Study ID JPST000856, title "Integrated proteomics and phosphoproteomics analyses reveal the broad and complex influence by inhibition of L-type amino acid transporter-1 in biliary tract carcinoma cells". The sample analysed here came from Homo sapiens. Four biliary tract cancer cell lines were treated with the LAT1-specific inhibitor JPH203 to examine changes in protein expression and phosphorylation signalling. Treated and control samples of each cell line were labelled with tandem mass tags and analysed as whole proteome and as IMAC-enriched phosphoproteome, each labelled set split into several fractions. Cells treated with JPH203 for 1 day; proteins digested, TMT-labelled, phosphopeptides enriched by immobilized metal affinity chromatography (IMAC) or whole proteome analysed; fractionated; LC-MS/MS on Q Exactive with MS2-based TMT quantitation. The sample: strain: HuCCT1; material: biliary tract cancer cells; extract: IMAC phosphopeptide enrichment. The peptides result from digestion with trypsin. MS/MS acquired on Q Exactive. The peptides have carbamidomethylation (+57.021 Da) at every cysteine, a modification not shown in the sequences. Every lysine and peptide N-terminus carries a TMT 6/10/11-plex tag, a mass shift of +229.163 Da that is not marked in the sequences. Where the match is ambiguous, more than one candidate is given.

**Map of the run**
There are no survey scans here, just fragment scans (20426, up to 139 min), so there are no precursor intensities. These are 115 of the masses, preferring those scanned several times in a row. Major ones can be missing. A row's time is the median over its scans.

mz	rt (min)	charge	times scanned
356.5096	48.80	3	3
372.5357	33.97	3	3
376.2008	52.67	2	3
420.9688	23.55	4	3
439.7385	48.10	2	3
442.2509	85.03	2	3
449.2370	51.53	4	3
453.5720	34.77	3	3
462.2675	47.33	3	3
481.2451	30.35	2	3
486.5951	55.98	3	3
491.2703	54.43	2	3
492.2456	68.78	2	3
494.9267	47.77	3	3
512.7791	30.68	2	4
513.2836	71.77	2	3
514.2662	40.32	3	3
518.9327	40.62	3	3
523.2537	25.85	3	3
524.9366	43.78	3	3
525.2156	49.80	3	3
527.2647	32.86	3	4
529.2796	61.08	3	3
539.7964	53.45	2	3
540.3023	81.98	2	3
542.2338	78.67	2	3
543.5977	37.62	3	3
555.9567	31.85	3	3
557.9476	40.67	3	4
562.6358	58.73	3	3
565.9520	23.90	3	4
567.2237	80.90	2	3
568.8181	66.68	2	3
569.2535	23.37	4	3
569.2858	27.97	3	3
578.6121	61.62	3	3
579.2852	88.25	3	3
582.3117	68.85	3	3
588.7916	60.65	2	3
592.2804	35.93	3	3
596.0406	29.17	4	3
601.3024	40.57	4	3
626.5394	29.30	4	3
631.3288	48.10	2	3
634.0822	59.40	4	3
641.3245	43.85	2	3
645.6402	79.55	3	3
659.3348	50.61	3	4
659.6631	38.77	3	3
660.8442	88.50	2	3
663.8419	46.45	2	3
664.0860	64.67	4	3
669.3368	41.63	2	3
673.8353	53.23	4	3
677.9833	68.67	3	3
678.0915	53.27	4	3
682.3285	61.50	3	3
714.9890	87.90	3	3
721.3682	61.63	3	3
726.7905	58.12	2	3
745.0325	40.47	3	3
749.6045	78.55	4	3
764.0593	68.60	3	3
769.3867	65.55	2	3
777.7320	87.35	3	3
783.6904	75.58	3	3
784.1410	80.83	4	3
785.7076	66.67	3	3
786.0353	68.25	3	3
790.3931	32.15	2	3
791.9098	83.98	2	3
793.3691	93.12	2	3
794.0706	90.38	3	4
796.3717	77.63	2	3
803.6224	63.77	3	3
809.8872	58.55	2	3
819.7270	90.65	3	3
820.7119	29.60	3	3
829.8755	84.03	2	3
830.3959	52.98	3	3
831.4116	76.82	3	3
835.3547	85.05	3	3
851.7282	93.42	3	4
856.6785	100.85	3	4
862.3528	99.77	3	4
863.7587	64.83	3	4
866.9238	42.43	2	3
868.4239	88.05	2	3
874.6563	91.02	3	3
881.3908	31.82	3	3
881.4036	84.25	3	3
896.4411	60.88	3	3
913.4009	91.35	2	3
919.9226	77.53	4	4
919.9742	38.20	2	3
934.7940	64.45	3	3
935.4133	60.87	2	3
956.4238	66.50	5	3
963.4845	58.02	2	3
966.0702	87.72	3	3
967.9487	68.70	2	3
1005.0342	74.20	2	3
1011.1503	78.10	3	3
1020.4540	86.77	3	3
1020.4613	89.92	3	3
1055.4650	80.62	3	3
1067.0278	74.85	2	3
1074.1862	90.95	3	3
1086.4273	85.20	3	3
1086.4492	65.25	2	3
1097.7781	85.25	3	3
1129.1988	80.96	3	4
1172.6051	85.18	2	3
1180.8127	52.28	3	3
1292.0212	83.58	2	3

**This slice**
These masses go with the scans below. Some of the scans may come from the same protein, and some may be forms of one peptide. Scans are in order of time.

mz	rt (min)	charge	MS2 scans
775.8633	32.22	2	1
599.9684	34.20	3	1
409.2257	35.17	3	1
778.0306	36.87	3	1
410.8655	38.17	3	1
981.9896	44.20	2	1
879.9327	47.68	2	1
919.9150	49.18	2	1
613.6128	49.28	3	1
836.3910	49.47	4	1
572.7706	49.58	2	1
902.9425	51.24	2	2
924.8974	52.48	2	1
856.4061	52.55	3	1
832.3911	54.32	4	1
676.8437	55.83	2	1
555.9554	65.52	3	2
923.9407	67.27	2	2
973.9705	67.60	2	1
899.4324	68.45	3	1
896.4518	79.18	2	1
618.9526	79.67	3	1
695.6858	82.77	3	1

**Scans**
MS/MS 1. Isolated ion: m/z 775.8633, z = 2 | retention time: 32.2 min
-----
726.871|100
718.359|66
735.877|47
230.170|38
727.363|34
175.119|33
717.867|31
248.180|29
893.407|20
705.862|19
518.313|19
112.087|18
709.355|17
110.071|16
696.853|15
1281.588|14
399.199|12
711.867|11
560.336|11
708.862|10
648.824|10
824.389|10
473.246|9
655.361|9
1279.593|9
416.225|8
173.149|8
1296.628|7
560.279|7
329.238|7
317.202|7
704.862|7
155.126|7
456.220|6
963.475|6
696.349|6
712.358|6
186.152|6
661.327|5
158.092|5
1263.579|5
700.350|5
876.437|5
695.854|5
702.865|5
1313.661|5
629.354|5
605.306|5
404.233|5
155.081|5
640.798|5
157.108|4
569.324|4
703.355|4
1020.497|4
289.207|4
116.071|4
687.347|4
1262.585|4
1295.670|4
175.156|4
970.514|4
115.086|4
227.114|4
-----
Sequence: SSRS[Phospho]YTSGPGSR
How sure: very strong, 99%
Source protein: Keratin, type II cytoskeletal 8 (KRT8, P05787) (or a close relative)
Peak identities: y1 +R at 175.119 | y4 +PGS at 416.225 | y5 +G at 473.246 | y6 +S at 560.279 | y7 +T at 661.327 | y8 +Y at 824.389 | b1 +S at 317.202 | b2 +S at 404.233 | b3 +R at 560.336 | y1-H2O at 157.108 | y1-NH3 at 158.092 | y4-NH3 at 399.199 | y5-NH3 at 456.220 | y9-H3PO4 at 893.407 | b4-H3PO4 at 629.354 | a1 at 289.207 | parent-H3PO4++ at 726.871 | Imm-R-NH3 at 112.087 | intact tag at 230.170

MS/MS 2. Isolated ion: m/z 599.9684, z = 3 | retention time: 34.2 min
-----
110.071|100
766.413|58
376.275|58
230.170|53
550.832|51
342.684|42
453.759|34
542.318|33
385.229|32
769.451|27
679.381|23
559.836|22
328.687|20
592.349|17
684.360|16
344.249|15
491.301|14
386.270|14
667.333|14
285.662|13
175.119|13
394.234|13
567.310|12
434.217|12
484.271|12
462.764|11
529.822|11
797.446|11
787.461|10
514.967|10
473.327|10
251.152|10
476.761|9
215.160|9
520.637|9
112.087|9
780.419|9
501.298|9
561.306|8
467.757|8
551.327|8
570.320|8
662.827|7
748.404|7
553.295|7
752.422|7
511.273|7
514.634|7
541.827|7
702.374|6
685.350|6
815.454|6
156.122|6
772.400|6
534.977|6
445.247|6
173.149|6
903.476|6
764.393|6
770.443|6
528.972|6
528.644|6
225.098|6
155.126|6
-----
Sequence: RDS[Phospho]NLHSSTDK
How sure: very strong, 99%
Source protein: MAP7 domain-containing protein 3 (MAP7D3, Q8IWC1)
Peak identities: y1 +K at 376.275 | y2 +D at 491.301 | y3 +T at 592.349 | y4 +S at 679.381 | y5 +S at 766.413 | y6 +H at 903.476 | b1 +R at 386.270 | b2 +D at 501.298 | b2++ at 251.152 | y5-H2O at 748.404 | b2-NH3 at 484.271 | b3-H3PO4 at 570.320 | b3-H3PO4++ at 285.662 | b4-H3PO4 at 684.360 | b4-H3PO4++ at 342.684 | b5-H3PO4 at 797.446 | b6-H3PO4++ at 467.757 | b7-H3PO4++ at 511.273 | b10-H3PO4++ at 662.827 | parent-H3PO4+++ at 567.310 | int. HS at 225.098 | Imm-H at 110.071 | Imm-R-NH3 at 112.087 | intact tag at 230.170

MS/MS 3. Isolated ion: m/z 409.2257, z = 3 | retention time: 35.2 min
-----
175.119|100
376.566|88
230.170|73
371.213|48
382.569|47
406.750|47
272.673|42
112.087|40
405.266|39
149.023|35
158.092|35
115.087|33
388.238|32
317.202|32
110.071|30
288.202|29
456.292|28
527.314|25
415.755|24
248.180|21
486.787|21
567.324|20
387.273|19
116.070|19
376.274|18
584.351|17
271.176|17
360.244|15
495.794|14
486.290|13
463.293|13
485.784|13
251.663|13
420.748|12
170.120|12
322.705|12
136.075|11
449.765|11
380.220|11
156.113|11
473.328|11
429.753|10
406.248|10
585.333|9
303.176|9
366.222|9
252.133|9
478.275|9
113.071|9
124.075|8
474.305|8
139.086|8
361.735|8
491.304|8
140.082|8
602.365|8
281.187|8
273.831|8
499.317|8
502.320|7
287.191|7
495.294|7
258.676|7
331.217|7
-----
Sequence: SARQS[Phospho]VLR
How sure: very strong, 99%
Source protein: Formin-like protein 3 (FMNL3, Q8IVF7)
Peak identities: y1 +R at 175.119 | y2 +L at 288.202 | y3 +V at 387.273 | b1 +S at 317.202 | b2 +A at 388.238 | b3++ +R at 272.673 | y1-NH3 at 158.092 | y2-NH3 at 271.176 | y4-H3PO4 at 456.292 | y5-H3PO4 at 584.351 | y7-H3PO4++ at 406.248 | b3-NH3 at 527.314 | b5-H3PO4++ at 371.213 | b6-H3PO4++ at 420.748 | a2 at 360.244 | parent-H3PO4+++ at 376.566 | Imm-R-NH3 at 112.087 | intact tag at 230.170

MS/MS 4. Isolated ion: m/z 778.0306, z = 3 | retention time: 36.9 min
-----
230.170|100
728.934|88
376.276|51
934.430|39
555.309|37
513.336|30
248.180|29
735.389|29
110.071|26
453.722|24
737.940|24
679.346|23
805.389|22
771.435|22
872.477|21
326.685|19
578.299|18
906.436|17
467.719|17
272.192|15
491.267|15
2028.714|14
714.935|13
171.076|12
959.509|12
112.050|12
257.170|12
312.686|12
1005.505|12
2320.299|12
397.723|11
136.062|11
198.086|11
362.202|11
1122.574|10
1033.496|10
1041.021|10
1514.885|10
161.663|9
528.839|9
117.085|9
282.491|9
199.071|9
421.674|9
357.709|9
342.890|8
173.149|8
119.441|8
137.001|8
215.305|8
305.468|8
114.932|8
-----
Sequence: SSSSTGS[Phospho]EVGGQSTGSNHK
How sure: very strong, 98%
Source protein: Trinucleotide repeat-containing gene 6B protein (TNRC6B, Q9UPQ9)
Peak identities: y1 +K at 376.276 | y2 +H at 513.336 | y2++ at 257.170 | y4++ +SN at 357.709 | y5 +G at 771.435 | y6 +T at 872.477 | y7 +S at 959.509 | b3 +SSS at 491.267 | b4 +S at 578.299 | b5 +T at 679.346 | b7-H3PO4 at 805.389 | b8-H3PO4 at 934.430 | b9-H3PO4 at 1033.496 | Imm-H at 110.071 | intact tag at 230.170

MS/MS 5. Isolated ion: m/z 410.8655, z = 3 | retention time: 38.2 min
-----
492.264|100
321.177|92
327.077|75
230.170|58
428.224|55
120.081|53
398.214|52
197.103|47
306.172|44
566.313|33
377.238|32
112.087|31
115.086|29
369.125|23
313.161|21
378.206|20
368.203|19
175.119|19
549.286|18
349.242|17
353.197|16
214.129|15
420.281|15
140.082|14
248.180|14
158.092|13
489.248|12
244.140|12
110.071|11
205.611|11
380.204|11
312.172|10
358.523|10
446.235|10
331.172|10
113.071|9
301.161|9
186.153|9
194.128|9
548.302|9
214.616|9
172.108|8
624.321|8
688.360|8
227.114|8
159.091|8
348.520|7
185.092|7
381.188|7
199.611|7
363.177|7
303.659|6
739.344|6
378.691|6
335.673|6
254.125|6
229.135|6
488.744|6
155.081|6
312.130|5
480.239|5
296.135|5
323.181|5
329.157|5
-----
Sequence: FDGRPSS[Phospho]R
How sure: strong, 90%
Other candidates: FDGRPS[Phospho]SR [very weak, 10%]
Source protein: Kin of IRRE-like protein 1 (KIRREL1, Q96J84)
Peak identities (top candidate): y1 +R at 175.119 | b1 +F at 377.238 | b2 +D at 492.264 | b3 +G at 549.286 | b4++ +R at 353.197 | y1-NH3 at 158.092 | y2-H3PO4 at 244.140 | y3-H3PO4 at 331.172 | y4-H3PO4 at 428.224 | y4-H3PO4++ at 214.616 | y6-H3PO4++ at 321.177 | y7-H3PO4++ at 378.691 | b4-NH3 at 688.360 | a1 at 349.242 | parent-H3PO4+++ at 378.206 | int. DGR at 329.157 | int. GRPS at 398.214 | Imm-R-NH3 at 112.087 | Imm-F at 120.081 | intact tag at 230.170

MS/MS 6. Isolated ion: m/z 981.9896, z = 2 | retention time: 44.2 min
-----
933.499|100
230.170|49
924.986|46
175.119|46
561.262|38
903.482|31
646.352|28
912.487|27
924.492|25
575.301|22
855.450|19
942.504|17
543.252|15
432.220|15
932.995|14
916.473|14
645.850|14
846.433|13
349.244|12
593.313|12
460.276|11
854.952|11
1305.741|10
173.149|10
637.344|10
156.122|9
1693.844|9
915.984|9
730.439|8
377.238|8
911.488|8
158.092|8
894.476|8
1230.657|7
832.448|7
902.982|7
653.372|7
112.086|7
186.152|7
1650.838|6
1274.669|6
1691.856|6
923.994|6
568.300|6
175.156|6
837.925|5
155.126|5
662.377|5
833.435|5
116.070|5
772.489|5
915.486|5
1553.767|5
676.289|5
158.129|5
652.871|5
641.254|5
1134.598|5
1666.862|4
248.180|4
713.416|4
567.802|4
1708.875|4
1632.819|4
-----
Sequence: FT[Phospho]DTRKDEQER
How sure: moderate, 80%
Other candidates: FTDT[Phospho]RKDEQER [very weak, 15%]
Source protein: Elongation factor 2 (EEF2, P13639)
Peak identities (top candidate): y1 +R at 175.119 | y3 +QE at 432.220 | y4 +E at 561.262 | y5 +D at 676.289 | y8++ +TRK at 645.850 | b1 +F at 377.238 | y1-NH3 at 158.092 | y4-H2O at 543.252 | b2-H3PO4 at 460.276 | b3-H3PO4 at 575.301 | b5-H3PO4 at 832.448 | b7-H3PO4++ at 652.871 | a1 at 349.244 | parent-H3PO4++ at 932.995 | int. DTRK at 730.439 | Imm-R-NH3 at 112.086 | intact tag at 230.170 | b7-H3PO4++ isotope at 653.372

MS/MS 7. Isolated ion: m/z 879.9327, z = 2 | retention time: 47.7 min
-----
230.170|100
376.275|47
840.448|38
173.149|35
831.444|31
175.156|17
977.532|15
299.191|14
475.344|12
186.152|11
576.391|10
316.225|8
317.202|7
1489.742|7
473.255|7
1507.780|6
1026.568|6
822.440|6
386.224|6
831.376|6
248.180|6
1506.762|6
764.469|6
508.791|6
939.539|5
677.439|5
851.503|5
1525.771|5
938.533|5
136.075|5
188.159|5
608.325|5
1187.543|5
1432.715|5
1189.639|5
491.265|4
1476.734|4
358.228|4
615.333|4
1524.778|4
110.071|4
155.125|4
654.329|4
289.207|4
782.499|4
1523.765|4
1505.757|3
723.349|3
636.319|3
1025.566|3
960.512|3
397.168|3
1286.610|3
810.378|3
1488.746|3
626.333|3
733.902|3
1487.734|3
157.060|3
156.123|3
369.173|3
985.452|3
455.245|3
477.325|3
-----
Sequence: SSSYS[Phospho]SSSTTVK
How sure: moderate, 70%
Other candidates: S[Phospho]SSYSSSSTTVK [very weak, 20%]; SS[Phospho]SYSSSSTTVK [very weak, 5%]
Source protein: Proteinase-activated receptor 2 (F2RL1, P55085)
Peak identities (top candidate): y1 +K at 376.275 | y2 +V at 475.344 | y3 +T at 576.391 | y4 +T at 677.439 | y5 +S at 764.469 | y6 +S at 851.503 | y7 +S at 938.533 | b1 +S at 317.202 | b3 +SS at 491.265 | b4 +Y at 654.329 | b2-H2O at 386.224 | b3-H2O at 473.255 | b4-H2O at 636.319 | b5-H3PO4 at 723.349 | b6-H3PO4 at 810.378 | a1 at 289.207 | a4 at 626.333 | Imm-Y at 136.075 | intact tag at 230.170 | y7 isotope at 939.539

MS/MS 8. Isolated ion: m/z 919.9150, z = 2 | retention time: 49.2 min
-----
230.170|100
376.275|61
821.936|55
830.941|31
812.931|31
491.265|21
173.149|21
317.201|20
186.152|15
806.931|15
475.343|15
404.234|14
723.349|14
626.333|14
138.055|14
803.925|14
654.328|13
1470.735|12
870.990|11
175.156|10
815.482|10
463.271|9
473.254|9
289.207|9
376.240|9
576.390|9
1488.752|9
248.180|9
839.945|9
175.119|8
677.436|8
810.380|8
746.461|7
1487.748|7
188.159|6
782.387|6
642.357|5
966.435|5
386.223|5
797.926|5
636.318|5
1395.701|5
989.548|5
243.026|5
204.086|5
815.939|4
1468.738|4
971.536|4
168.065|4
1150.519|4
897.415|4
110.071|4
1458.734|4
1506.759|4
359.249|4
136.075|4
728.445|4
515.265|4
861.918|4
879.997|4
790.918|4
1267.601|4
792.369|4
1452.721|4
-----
Sequence: SSSYS[Phospho]SSS[Phospho]TTVK
How sure: weak, 50%
Other candidates: SSSYSS[Phospho]SS[Phospho]TTVK [very weak, 25%]; SSSYSSS[Phospho]S[Phospho]TTVK [very weak, 15%]
Source protein: Proteinase-activated receptor 2 (F2RL1, P55085)
Peak identities (top candidate): y1 +K at 376.275 | y2 +V at 475.343 | y3 +T at 576.390 | y4 +T at 677.436 | b1 +S at 317.201 | b2 +S at 404.234 | b3 +S at 491.265 | b4 +Y at 654.328 | y1-NH3 at 359.249 | y5-H3PO4 at 746.461 | b2-H2O at 386.223 | b3-H2O at 473.254 | b4-H2O at 636.318 | b5-H3PO4 at 723.349 | b6-H3PO4 at 810.380 | b7-H3PO4 at 897.415 | a1 at 289.207 | a2 at 376.240 | a3 at 463.271 | a4 at 626.333 | Imm-Y at 136.075 | intact tag at 230.170

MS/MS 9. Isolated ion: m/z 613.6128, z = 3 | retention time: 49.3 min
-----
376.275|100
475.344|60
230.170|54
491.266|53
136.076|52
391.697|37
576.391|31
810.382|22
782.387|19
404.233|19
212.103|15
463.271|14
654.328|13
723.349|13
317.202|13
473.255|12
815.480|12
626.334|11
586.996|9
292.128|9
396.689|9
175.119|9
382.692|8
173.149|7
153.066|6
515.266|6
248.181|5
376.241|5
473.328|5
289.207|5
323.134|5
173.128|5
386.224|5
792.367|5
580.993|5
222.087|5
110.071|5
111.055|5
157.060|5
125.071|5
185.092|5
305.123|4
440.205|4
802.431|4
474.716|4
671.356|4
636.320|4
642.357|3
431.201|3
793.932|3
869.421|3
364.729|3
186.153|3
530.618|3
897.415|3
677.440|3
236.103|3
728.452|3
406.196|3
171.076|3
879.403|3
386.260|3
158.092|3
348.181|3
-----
Sequence: SSSYS[Phospho]SSS[Phospho]TTVK
How sure: weak, 45%
Other candidates: SSSYSS[Phospho]SS[Phospho]TTVK [very weak, 20%]; SSSYSSS[Phospho]S[Phospho]TTVK [very weak, 20%]
Source protein: Proteinase-activated receptor 2 (F2RL1, P55085)
Peak identities (top candidate): y1 +K at 376.275 | y2 +V at 475.344 | y3 +T at 576.391 | y4 +T at 677.440 | b1 +S at 317.202 | b2 +S at 404.233 | b3 +S at 491.266 | b4 +Y at 654.328 | b2-H2O at 386.224 | b3-H2O at 473.255 | b4-H2O at 636.320 | b5-H3PO4 at 723.349 | b6-H3PO4 at 810.382 | b7-H3PO4 at 897.415 | a1 at 289.207 | a2 at 376.241 | a3 at 463.271 | a4 at 626.334 | Imm-Y at 136.076 | intact tag at 230.170

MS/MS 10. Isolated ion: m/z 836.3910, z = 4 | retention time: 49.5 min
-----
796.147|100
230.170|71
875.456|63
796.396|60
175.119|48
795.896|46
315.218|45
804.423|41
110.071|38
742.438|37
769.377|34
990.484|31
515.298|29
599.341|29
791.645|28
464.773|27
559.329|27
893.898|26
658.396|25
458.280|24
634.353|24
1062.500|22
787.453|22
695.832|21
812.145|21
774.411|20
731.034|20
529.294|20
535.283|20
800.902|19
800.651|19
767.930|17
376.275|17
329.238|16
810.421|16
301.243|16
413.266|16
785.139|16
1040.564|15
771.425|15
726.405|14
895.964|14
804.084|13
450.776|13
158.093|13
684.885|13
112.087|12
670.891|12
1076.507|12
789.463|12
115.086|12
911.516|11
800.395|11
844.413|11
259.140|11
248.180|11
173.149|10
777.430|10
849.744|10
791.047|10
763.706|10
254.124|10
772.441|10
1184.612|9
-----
Sequence: VETVNREPLTM[Oxidation]HSDREDDTAS[Phospho]VSTATR
How sure: strong, 95%
Source protein: Kin of IRRE-like protein 1 (KIRREL1, Q96J84)
Peak identities: y1 +R at 175.119 | y5 at 535.283 | y6 +V at 634.353 | b1 +V at 329.238 | b2 +E at 458.280 | b3 +T at 559.329 | b4 +V at 658.396 | b5 +N at 772.441 | b6++ +R at 464.773 | b7++ +E at 529.294 | b10++ +PLT at 684.885 | y1-NH3 at 158.093 | y2-NH3 at 259.140 | y8-H3PO4 at 774.411 | y9-H3PO4 at 875.456 | y10-H3PO4 at 990.484 | y13-H3PO4++ at 695.832 | b6-NH3 at 911.516 | b7-NH3 at 1040.564 | a1 at 301.243 | Imm-H at 110.071 | Imm-R-NH3 at 112.087 | intact tag at 230.170

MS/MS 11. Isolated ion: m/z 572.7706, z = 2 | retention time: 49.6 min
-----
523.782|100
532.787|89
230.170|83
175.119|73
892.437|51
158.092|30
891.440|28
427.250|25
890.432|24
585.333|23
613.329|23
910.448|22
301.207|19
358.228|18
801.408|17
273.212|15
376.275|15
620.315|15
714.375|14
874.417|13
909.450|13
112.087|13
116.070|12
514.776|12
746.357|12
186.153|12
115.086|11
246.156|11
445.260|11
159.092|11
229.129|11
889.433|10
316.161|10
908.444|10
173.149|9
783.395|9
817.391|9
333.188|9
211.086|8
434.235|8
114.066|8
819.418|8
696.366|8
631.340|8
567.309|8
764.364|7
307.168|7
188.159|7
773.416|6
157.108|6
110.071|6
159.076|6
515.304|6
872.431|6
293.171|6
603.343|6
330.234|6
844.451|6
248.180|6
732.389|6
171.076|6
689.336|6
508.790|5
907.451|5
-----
Sequence: AGS[Phospho]WTSAR
How sure: very strong, 98%
Source protein: InaD-like protein (PATJ, Q8NI35)
Peak identities: y1 +R at 175.119 | y2 +A at 246.156 | y3 +S at 333.188 | y4 +T at 434.235 | y5 +W at 620.315 | b1 +A at 301.207 | b2 +G at 358.228 | y1-H2O at 157.108 | y1-NH3 at 158.092 | y2-NH3 at 229.129 | y3-NH3 at 316.161 | y6-H3PO4 at 689.336 | y7-H3PO4 at 746.357 | b3-H3PO4 at 427.250 | b4-H3PO4 at 613.329 | b5-H3PO4 at 714.375 | b6-H3PO4 at 801.408 | a1 at 273.212 | a2 at 330.234 | parent-H3PO4++ at 523.782 | int. SA at 159.076 | Imm-R-NH3 at 112.087 | Imm-W at 159.092 | intact tag at 230.170

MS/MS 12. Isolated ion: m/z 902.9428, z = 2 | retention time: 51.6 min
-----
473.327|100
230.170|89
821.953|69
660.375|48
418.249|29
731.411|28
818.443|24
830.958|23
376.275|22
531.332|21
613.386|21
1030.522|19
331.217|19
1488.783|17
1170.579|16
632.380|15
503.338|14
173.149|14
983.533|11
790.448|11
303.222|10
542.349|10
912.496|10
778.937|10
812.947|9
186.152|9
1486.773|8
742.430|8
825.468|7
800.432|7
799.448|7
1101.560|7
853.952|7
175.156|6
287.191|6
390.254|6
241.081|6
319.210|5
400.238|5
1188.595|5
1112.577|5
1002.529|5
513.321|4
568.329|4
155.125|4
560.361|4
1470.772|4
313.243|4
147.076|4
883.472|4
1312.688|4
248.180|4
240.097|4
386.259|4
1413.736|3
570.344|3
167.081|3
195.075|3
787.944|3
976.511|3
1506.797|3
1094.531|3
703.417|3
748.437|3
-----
Sequence: TSLEASM[Oxidation]EAS[Phospho]PK
How sure: very strong, 99%
Source protein: MAP7 domain-containing protein 3 (MAP7D3, Q8IWC1)
Peak identities: y1 +K at 376.275 | y2 +P at 473.327 | b1 +T at 331.217 | b2 +S at 418.249 | b3 +L at 531.332 | b4 +E at 660.375 | b5 +A at 731.411 | b6 +S at 818.443 | y3-H3PO4 at 542.349 | y4-H3PO4 at 613.386 | y5-H3PO4 at 742.430 | b2-H2O at 400.238 | b3-H2O at 513.321 | b6-H2O at 800.432 | b8-CH4SO at 1030.522 | b9-CH4SO at 1101.560 | a1 at 303.222 | a2 at 390.254 | a3 at 503.338 | a4 at 632.380 | a5 at 703.417 | a6 at 790.448 | parent-H3PO4++ at 853.952 | intact tag at 230.170

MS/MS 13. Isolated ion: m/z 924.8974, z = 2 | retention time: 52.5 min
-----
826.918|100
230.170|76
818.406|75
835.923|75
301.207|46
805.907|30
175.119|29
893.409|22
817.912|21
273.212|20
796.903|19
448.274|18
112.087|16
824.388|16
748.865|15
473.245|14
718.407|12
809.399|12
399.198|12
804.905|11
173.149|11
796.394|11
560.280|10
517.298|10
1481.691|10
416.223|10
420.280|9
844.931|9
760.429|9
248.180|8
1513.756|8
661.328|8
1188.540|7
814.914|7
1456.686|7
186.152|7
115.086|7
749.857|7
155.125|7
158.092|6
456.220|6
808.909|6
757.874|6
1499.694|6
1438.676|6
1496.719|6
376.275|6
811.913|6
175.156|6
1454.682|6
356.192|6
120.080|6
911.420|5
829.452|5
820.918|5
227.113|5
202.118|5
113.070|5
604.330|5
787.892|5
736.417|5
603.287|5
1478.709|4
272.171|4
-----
Compared with scan 1, the neutral mass is about 298.07 Da heavier. The peaks in common include that scan's y1, y4, y5, y6, y7 and y8.
Sequence: AFS[Phospho]SRS[Phospho]YTSGPGSR
How sure: moderate, 70%
Other candidates: AFSS[Phospho]RS[Phospho]YTSGPGSR [very weak, 25%]
Source protein: Keratin, type II cytoskeletal 8 (KRT8, P05787) (or a close relative)
Peak identities (top candidate): y1 +R at 175.119 | y4 +PGS at 416.223 | y5 +G at 473.245 | y6 +S at 560.280 | y7 +T at 661.328 | y8 +Y at 824.388 | b1 +A at 301.207 | b2 +F at 448.274 | y1-NH3 at 158.092 | y4-NH3 at 399.198 | y5-NH3 at 456.220 | y9-H3PO4 at 893.409 | b3-H3PO4 at 517.298 | b4-H3PO4 at 604.330 | b5-H3PO4 at 760.429 | a1 at 273.212 | a2 at 420.280 | Imm-R-NH3 at 112.087 | Imm-F at 120.080 | intact tag at 230.170

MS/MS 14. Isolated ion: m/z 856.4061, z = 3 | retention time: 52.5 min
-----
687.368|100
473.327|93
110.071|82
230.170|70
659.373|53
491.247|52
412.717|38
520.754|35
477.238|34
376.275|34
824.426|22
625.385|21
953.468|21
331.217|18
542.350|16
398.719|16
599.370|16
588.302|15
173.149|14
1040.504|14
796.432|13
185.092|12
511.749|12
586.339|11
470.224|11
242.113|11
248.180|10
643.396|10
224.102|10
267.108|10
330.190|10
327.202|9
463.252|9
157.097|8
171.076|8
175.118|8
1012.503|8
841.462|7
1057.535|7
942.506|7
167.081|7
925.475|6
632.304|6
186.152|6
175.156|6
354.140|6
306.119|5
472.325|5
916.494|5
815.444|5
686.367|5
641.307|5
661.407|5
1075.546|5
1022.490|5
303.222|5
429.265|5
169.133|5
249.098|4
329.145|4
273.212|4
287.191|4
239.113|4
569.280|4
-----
Sequence: TCPVHESPSGIDTSETS[Phospho]PK
How sure: moderate, 75%
Other candidates: TCPVHESPSGIDT[Phospho]SETSPK [very weak, 10%]; TCPVHESPSGIDTS[Phospho]ETSPK [very weak, 10%]
Source protein: GON-4-like protein (GON4L, Q3T8J9)
Peak identities (top candidate): y1 +K at 376.275 | y2 +P at 473.327 | b1 +T at 331.217 | b2 +C at 491.247 | b3 +P at 588.302 | b4 +V at 687.368 | b5 +H at 824.426 | b5++ at 412.717 | b6 +E at 953.468 | b6++ at 477.238 | b7 +S at 1040.504 | b7++ at 520.754 | b8++ +P at 569.280 | b10++ +SG at 641.307 | y3-H3PO4 at 542.350 | y4-H3PO4 at 643.396 | y6-H2O++ at 470.224 | y8-H3PO4 at 1075.546 | b7-H2O at 1022.490 | b7-H2O++ at 511.749 | b10-H2O++ at 632.304 | a1 at 303.222 | a2 at 463.252 | a4 at 659.373 | a5 at 796.432 | a6 at 925.475 | a7 at 1012.503 | int. SP-CO at 157.097 | int. SP-H2O at 167.081 | int. SP at 185.092 | int. PSG-H2O at 224.102 | int. HE-CO at 239.113 | int. PSG at 242.113 | int. HE-H2O at 249.098 | int. HE at 267.108 | int. SPSG at 329.145 | int. HES at 354.140 | Imm-H at 110.071 | intact tag at 230.170

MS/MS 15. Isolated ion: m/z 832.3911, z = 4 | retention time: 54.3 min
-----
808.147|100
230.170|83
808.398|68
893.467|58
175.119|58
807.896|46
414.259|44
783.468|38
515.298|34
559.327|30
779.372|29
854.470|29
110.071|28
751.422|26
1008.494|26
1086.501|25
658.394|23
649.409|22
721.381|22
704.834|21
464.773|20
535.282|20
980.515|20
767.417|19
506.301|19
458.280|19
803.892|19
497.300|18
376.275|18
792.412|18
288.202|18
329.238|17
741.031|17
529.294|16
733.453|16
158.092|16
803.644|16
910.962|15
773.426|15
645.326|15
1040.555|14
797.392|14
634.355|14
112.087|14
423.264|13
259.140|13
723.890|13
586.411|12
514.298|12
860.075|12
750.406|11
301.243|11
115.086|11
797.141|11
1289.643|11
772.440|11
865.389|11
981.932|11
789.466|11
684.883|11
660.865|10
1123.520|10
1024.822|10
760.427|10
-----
Relative to scan 10, this peptide measures about 16.00 Da lighter. Recurring here: scan 10's b4, b5, b6++, b7++, b10++, y1, y5 and y6.
Sequence: VETVNREPLTMHS[Phospho]DREDDTASVSTATR
How sure: very strong, 98%
Source protein: Kin of IRRE-like protein 1 (KIRREL1, Q96J84)
Peak identities: y1 +R at 175.119 | y5 at 535.282 | y6 +V at 634.355 | y7 +S at 721.381 | y8 +A at 792.412 | y9 +T at 893.467 | y10 +D at 1008.494 | y11 +D at 1123.520 | y13++ +RE at 704.834 | b1 +V at 329.238 | b2 +E at 458.280 | b3 +T at 559.327 | b4 +V at 658.394 | b5 +N at 772.440 | b6++ +R at 464.773 | b7++ +E at 529.294 | b10++ +PLT at 684.883 | b11++ +M at 750.406 | y1-NH3 at 158.092 | y2-NH3 at 259.140 | y16-H3PO4++ at 865.389 | y20-H3PO4++ at 1086.501 | b7-NH3 at 1040.555 | b14-H3PO4++ at 910.962 | a1 at 301.243 | parent-H3PO4++++ at 807.896 | Imm-H at 110.071 | Imm-R-NH3 at 112.087 | intact tag at 230.170 | parent-H3PO4++++ isotope at 808.147 | parent-H3PO4++++ 2nd isotope at 808.398

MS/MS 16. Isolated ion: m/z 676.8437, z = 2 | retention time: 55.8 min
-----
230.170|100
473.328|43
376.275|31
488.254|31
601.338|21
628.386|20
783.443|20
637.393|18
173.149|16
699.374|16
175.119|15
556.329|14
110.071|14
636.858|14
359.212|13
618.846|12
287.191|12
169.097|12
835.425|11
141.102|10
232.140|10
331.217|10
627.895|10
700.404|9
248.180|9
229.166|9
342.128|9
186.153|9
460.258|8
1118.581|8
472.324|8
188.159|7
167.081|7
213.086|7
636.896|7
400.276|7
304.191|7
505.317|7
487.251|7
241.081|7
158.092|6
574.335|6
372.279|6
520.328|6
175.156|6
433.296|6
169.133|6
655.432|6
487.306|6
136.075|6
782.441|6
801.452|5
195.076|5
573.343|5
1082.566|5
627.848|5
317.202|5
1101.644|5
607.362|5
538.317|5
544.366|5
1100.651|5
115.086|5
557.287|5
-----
Sequence: GLSS[Phospho]PLAGEGR
How sure: strong, 90%
Source protein: Solute carrier family 45 member 4 (SLC45A4, Q5BKX6)
Peak identities: y1 +R at 175.119 | y2 +G at 232.140 | y7 at 699.374 | b1 +G at 287.191 | b2 +L at 400.276 | b3 +S at 487.306 | y1-NH3 at 158.092 | b4-H3PO4 at 556.329 | a2 at 372.279 | parent-H3PO4++ at 627.848 | intact tag at 230.170

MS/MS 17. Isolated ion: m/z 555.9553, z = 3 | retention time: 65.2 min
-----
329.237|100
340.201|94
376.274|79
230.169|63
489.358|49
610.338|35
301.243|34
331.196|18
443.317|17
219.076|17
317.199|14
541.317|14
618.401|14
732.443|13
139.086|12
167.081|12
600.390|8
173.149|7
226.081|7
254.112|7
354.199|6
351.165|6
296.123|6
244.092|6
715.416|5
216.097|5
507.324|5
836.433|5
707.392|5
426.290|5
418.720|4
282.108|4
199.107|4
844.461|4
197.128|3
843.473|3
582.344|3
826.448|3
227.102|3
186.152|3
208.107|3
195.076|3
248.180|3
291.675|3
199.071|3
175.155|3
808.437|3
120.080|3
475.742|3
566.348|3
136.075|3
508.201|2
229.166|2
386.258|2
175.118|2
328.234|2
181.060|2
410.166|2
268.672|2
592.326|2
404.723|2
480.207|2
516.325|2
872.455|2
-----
Sequence: VPDS[Phospho]PENELK
How sure: very strong, 99%
Source protein: InaD-like protein (PATJ, Q8NI35)
Peak identities: y1 +K at 376.274 | y2 +L at 489.358 | y3 +E at 618.401 | y4 +N at 732.443 | b1 +V at 329.237 | b2 +P at 426.290 | b3 +D at 541.317 | y3-H2O at 600.390 | y4-NH3 at 715.416 | y5-H2O at 843.473 | y5-NH3 at 844.461 | b4-H3PO4 at 610.338 | b5-H3PO4 at 707.392 | b6-H3PO4 at 836.433 | a1 at 301.243 | int. PE-CO at 199.107 | int. EN-CO at 216.097 | int. EN-H2O at 226.081 | int. PE at 227.102 | int. EN at 244.092 | intact tag at 230.169

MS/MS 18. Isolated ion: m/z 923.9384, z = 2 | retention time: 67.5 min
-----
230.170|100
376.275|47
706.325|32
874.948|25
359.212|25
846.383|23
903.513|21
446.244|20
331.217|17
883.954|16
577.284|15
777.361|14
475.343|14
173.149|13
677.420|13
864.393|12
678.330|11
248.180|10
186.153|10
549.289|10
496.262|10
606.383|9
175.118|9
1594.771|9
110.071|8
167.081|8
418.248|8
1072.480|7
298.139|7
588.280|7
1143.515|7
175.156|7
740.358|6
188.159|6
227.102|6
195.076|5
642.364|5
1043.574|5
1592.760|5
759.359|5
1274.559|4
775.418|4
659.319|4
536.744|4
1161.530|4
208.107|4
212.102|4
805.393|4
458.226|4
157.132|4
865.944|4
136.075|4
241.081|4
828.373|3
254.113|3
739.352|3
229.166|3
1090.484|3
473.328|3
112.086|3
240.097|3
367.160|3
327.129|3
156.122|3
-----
Sequence: ESMEAS[Phospho]PEAMVK
How sure: very strong, 99%
Source protein: MAP7 domain-containing protein 3 (MAP7D3, Q8IWC1)
Peak identities: y1 +K at 376.275 | y2 +V at 475.343 | y3 +M at 606.383 | y4 +A at 677.420 | y6 +PE at 903.513 | b1 +E at 359.212 | b2 +S at 446.244 | b3 +M at 577.284 | b4 +E at 706.325 | b5 +A at 777.361 | y8-H3PO4 at 1043.574 | b5-H2O at 759.359 | b6-H3PO4 at 846.383 | b8-H3PO4 at 1072.480 | b9-H3PO4 at 1143.515 | b10-H3PO4 at 1274.559 | a1 at 331.217 | a2 at 418.248 | a3 at 549.289 | a4 at 678.330 | parent-H3PO4++ at 874.948 | int. PE at 227.102 | int. PEA at 298.139 | intact tag at 230.170

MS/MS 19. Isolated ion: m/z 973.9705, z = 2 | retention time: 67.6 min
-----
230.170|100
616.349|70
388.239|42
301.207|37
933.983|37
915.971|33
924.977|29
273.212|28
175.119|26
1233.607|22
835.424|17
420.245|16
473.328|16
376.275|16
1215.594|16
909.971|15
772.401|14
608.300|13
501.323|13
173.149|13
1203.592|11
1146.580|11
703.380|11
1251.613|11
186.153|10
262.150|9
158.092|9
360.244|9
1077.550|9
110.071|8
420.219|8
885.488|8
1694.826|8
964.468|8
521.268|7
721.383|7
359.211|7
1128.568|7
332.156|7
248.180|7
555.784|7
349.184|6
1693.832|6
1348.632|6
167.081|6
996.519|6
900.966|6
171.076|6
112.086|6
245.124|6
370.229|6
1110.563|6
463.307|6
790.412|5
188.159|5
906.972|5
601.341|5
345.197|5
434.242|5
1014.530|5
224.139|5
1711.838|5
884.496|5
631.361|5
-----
Sequence: ASIDSS[Phospho]LENLSTASSR
How sure: very strong, 99%
Source protein: Ras GTPase-activating protein nGAP (RASAL2, Q9UJF2)
Peak identities: y1 +R at 175.119 | y2 +S at 262.150 | y3 +S at 349.184 | y4 +A at 420.219 | y5 +T at 521.268 | y6 +S at 608.300 | y7 +L at 721.383 | y8 +N at 835.424 | y9 +E at 964.468 | y10 +L at 1077.550 | b1 +A at 301.207 | b2 +S at 388.239 | b3 +I at 501.323 | b4 +D at 616.349 | b5 +S at 703.380 | y1-NH3 at 158.092 | y2-NH3 at 245.124 | y3-NH3 at 332.156 | y11-H3PO4 at 1146.580 | y12-H3PO4 at 1233.607 | y13-H3PO4 at 1348.632 | b2-H2O at 370.229 | b6-H3PO4 at 772.401 | b7-H3PO4 at 885.488 | b8-H3PO4 at 1014.530 | b9-H3PO4 at 1128.568 | a1 at 273.212 | a2 at 360.244 | a3 at 473.328 | parent-H3PO4++ at 924.977 | Imm-R-NH3 at 112.086 | intact tag at 230.170

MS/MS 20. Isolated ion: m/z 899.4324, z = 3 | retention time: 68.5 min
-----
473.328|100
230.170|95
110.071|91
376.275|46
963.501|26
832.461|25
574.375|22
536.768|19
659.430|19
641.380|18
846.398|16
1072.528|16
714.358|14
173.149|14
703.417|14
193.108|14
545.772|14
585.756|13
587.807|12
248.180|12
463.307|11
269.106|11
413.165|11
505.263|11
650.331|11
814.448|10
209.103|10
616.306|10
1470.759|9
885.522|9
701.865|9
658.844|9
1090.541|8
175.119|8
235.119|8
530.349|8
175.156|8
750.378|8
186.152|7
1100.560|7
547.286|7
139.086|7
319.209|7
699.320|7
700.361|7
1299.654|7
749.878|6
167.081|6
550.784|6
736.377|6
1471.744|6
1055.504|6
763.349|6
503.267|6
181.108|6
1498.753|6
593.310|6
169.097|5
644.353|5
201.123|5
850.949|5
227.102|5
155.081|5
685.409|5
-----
Sequence: CRS[Phospho]VELDLN[Deamidated]QAHMEETPK
How sure: strong, 90%
Source protein: Maternal embryonic leucine zipper kinase (MELK, Q14680)
Peak identities: y1 +K at 376.275 | y2 +P at 473.328 | y3 +T at 574.375 | y4 +E at 703.417 | y5 +E at 832.461 | y6 +M at 963.501 | y7 +H at 1100.560 | y7++ at 550.784 | y9 +QA at 1299.654 | y9++ at 650.331 | b9++ at 699.320 | b10++ +Q at 763.349 | y4-H2O at 685.409 | y5-H2O at 814.448 | b10-H3PO4++ at 714.358 | b11-H3PO4 at 1498.753 | b11-H3PO4++ at 749.878 | int. AH-CO at 181.108 | int. AH at 209.103 | int. HM at 269.106 | Imm-H at 110.071 | intact tag at 230.170 | b11-H3PO4++ isotope at 750.378

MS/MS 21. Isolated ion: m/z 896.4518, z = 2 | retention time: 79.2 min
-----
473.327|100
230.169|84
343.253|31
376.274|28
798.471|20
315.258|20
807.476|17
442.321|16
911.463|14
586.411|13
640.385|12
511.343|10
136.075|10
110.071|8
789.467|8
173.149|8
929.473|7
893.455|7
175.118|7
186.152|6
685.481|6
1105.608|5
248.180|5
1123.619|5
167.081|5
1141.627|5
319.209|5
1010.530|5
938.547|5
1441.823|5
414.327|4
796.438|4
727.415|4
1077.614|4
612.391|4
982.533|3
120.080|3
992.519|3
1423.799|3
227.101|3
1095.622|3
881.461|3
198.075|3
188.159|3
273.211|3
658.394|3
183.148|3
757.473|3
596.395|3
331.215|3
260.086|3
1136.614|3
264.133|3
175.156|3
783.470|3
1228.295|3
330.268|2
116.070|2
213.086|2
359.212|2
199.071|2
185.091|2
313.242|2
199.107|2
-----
Sequence: LVSES[Phospho]S[Phospho]DVLPK
How sure: moderate, 65%
Other candidates: LVS[Phospho]ESS[Phospho]DVLPK [very weak, 30%]
Source protein: Keratin, type II cytoskeletal 8 (KRT8, P05787) (or a close relative)
Peak identities (top candidate): y1 +K at 376.274 | y2 +P at 473.327 | y3 +L at 586.411 | y4 +V at 685.481 | b1 +L at 343.253 | b2 +V at 442.321 | b4 +SE at 658.394 | b3-H2O at 511.343 | b4-H2O at 640.385 | b5-H3PO4 at 727.415 | a1 at 315.258 | a2 at 414.327 | intact tag at 230.169

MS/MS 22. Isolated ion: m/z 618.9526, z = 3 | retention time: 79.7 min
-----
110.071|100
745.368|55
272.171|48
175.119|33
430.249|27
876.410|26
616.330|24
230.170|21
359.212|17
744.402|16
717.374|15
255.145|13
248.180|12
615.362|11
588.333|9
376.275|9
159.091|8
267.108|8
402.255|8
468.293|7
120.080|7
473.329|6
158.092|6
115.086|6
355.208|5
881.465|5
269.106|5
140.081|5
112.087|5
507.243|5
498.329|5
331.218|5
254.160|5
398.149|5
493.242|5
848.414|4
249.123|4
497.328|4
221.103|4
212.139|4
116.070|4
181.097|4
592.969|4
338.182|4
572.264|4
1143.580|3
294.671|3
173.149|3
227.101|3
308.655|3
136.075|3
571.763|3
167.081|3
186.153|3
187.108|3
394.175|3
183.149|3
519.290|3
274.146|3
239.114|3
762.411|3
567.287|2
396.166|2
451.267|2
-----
Sequence: EAWEMHEFLT[Phospho]PR
How sure: very strong, 99%
Source protein: InaD-like protein (PATJ, Q8NI35)
Peak identities: y1 +R at 175.119 | y2 +P at 272.171 | b1 +E at 359.212 | b2 +A at 430.249 | b3 +W at 616.330 | b4 +E at 745.368 | b5 +M at 876.410 | b6++ +H at 507.243 | b7++ +E at 571.763 | y1-NH3 at 158.092 | y2-H2O at 254.160 | y2-NH3 at 255.145 | y3-H3PO4 at 355.208 | y4-H3PO4 at 468.293 | y5-H3PO4 at 615.362 | y6-H3PO4 at 744.402 | y7-H3PO4 at 881.465 | a1 at 331.218 | a2 at 402.255 | a3 at 588.333 | a4 at 717.374 | a5 at 848.414 | int. HE-CO at 239.114 | int. HE at 267.108 | int. MH at 269.106 | int. EMH at 398.149 | Imm-H at 110.071 | Imm-R-NH3 at 112.087 | Imm-F at 120.080 | Imm-W at 159.091 | intact tag at 230.170 | b7++ isotope at 572.264

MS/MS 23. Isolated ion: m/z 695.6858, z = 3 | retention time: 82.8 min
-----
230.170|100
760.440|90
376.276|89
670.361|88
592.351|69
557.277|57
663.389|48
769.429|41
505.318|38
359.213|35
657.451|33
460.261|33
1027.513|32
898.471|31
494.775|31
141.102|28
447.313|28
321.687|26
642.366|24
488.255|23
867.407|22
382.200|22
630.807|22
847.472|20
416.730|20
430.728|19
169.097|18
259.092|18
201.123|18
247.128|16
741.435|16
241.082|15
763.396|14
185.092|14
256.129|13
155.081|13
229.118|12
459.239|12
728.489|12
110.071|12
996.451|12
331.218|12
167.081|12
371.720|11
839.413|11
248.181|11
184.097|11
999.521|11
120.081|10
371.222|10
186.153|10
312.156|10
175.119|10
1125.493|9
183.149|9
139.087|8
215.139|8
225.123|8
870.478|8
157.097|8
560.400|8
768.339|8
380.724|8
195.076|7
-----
Sequence: EES[Phospho]LVEELSPASEK
How sure: very strong, 99%
Source protein: Bcl-2-like protein 13 (BCL2L13, Q9BXK5)
Peak identities: y1 +K at 376.276 | y2 +E at 505.318 | y3 +S at 592.351 | y4 +A at 663.389 | y5 +P at 760.440 | y5++ at 380.724 | y6 +S at 847.472 | b1 +E at 359.213 | b2 +E at 488.255 | b4 +S[Phospho]L at 768.339 | b5 +V at 867.407 | b6 +E at 996.451 | b7 +E at 1125.493 | y5-H2O++ at 371.720 | b3-H3PO4 at 557.277 | b4-H3PO4 at 670.361 | b5-H3PO4 at 769.429 | b6-H3PO4 at 898.471 | b7-H3PO4 at 1027.513 | a1 at 331.218 | a2 at 460.261 | a5 at 839.413 | int. PA-CO at 141.102 | int. SP-CO at 157.097 | int. SP-H2O at 167.081 | int. PA at 169.097 | int. SP at 185.092 | int. LS at 201.123 | int. VE at 229.118 | int. EE-H2O at 241.082 | int. SPA at 256.129 | int. EE at 259.092 | intact tag at 230.170

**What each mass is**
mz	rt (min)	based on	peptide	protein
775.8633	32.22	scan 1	SSRS[Phospho]YTSGPGSR	KRT8 (or a close relative)
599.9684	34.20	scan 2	RDS[Phospho]NLHSSTDK	MAP7D3
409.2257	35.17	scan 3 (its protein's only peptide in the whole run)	SARQS[Phospho]VLR	FMNL3 (rests on one peptide)
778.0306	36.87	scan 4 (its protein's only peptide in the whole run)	SSSSTGS[Phospho]EVGGQSTGSNHK	TNRC6B (rests on one peptide)
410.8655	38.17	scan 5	FDGRPSS[Phospho]R (site uncertain)	KIRREL1
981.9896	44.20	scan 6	FT[Phospho]DTRKDEQER (site uncertain)	EEF2
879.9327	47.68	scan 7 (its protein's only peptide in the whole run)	SSSYS[Phospho]SSSTTVK (site uncertain)	F2RL1 (rests on one peptide)
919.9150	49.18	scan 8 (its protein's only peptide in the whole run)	SSSYS[Phospho]SSS[Phospho]TTVK (site uncertain)	F2RL1 (rests on one peptide)
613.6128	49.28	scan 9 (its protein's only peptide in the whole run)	SSSYS[Phospho]SSS[Phospho]TTVK (site uncertain)	F2RL1 (rests on one peptide)
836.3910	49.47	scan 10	VETVNREPLTM[Oxidation]HSDREDDTAS[Phospho]VSTATR	KIRREL1
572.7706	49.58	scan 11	AGS[Phospho]WTSAR	PATJ
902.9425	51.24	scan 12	TSLEASM[Oxidation]EAS[Phospho]PK	MAP7D3
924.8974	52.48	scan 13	AFS[Phospho]SRS[Phospho]YTSGPGSR (site uncertain)	KRT8 (or a close relative)
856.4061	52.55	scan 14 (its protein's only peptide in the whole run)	TCPVHESPSGIDTSETS[Phospho]PK (site uncertain)	GON4L (rests on one peptide)
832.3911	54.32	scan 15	VETVNREPLTMHS[Phospho]DREDDTASVSTATR	KIRREL1
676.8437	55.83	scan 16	GLSS[Phospho]PLAGEGR	SLC45A4
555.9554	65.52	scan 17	VPDS[Phospho]PENELK	PATJ
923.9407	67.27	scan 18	ESMEAS[Phospho]PEAMVK	MAP7D3
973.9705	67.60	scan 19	ASIDSS[Phospho]LENLSTASSR	RASAL2
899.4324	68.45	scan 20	CRS[Phospho]VELDLN[Deamidated]QAHMEETPK	MELK
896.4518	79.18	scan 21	LVSES[Phospho]S[Phospho]DVLPK (site uncertain)	KRT8 (or a close relative)
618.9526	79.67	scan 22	EAWEMHEFLT[Phospho]PR	PATJ
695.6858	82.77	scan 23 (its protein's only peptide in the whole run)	EES[Phospho]LVEELSPASEK	BCL2L13 (rests on one peptide)

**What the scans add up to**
- Scans 1, 13 and 21: 3 peptides of Keratin, type II cytoskeletal 8 (KRT8, P05787). These scans cover residues 19-32 and 473-483 of its 483 residues.
- Scans 2, 12 and 18: 3 peptides of MAP7 domain-containing protein 3 (MAP7D3, Q8IWC1). These scans cover residues 227-237, 436-447 and 452-463 of its 876 residues.
- Scans 5, 10 and 15: 2 peptides of Kin of IRRE-like protein 1 (KIRREL1, Q96J84). These scans cover residues 540-566 and 633-640 of its 757 residues.
- Scans 11, 17 and 22: 3 peptides of InaD-like protein (PATJ, Q8NI35). These scans cover residues 519-528, 849-860 and 1616-1623 of its 1801 residues.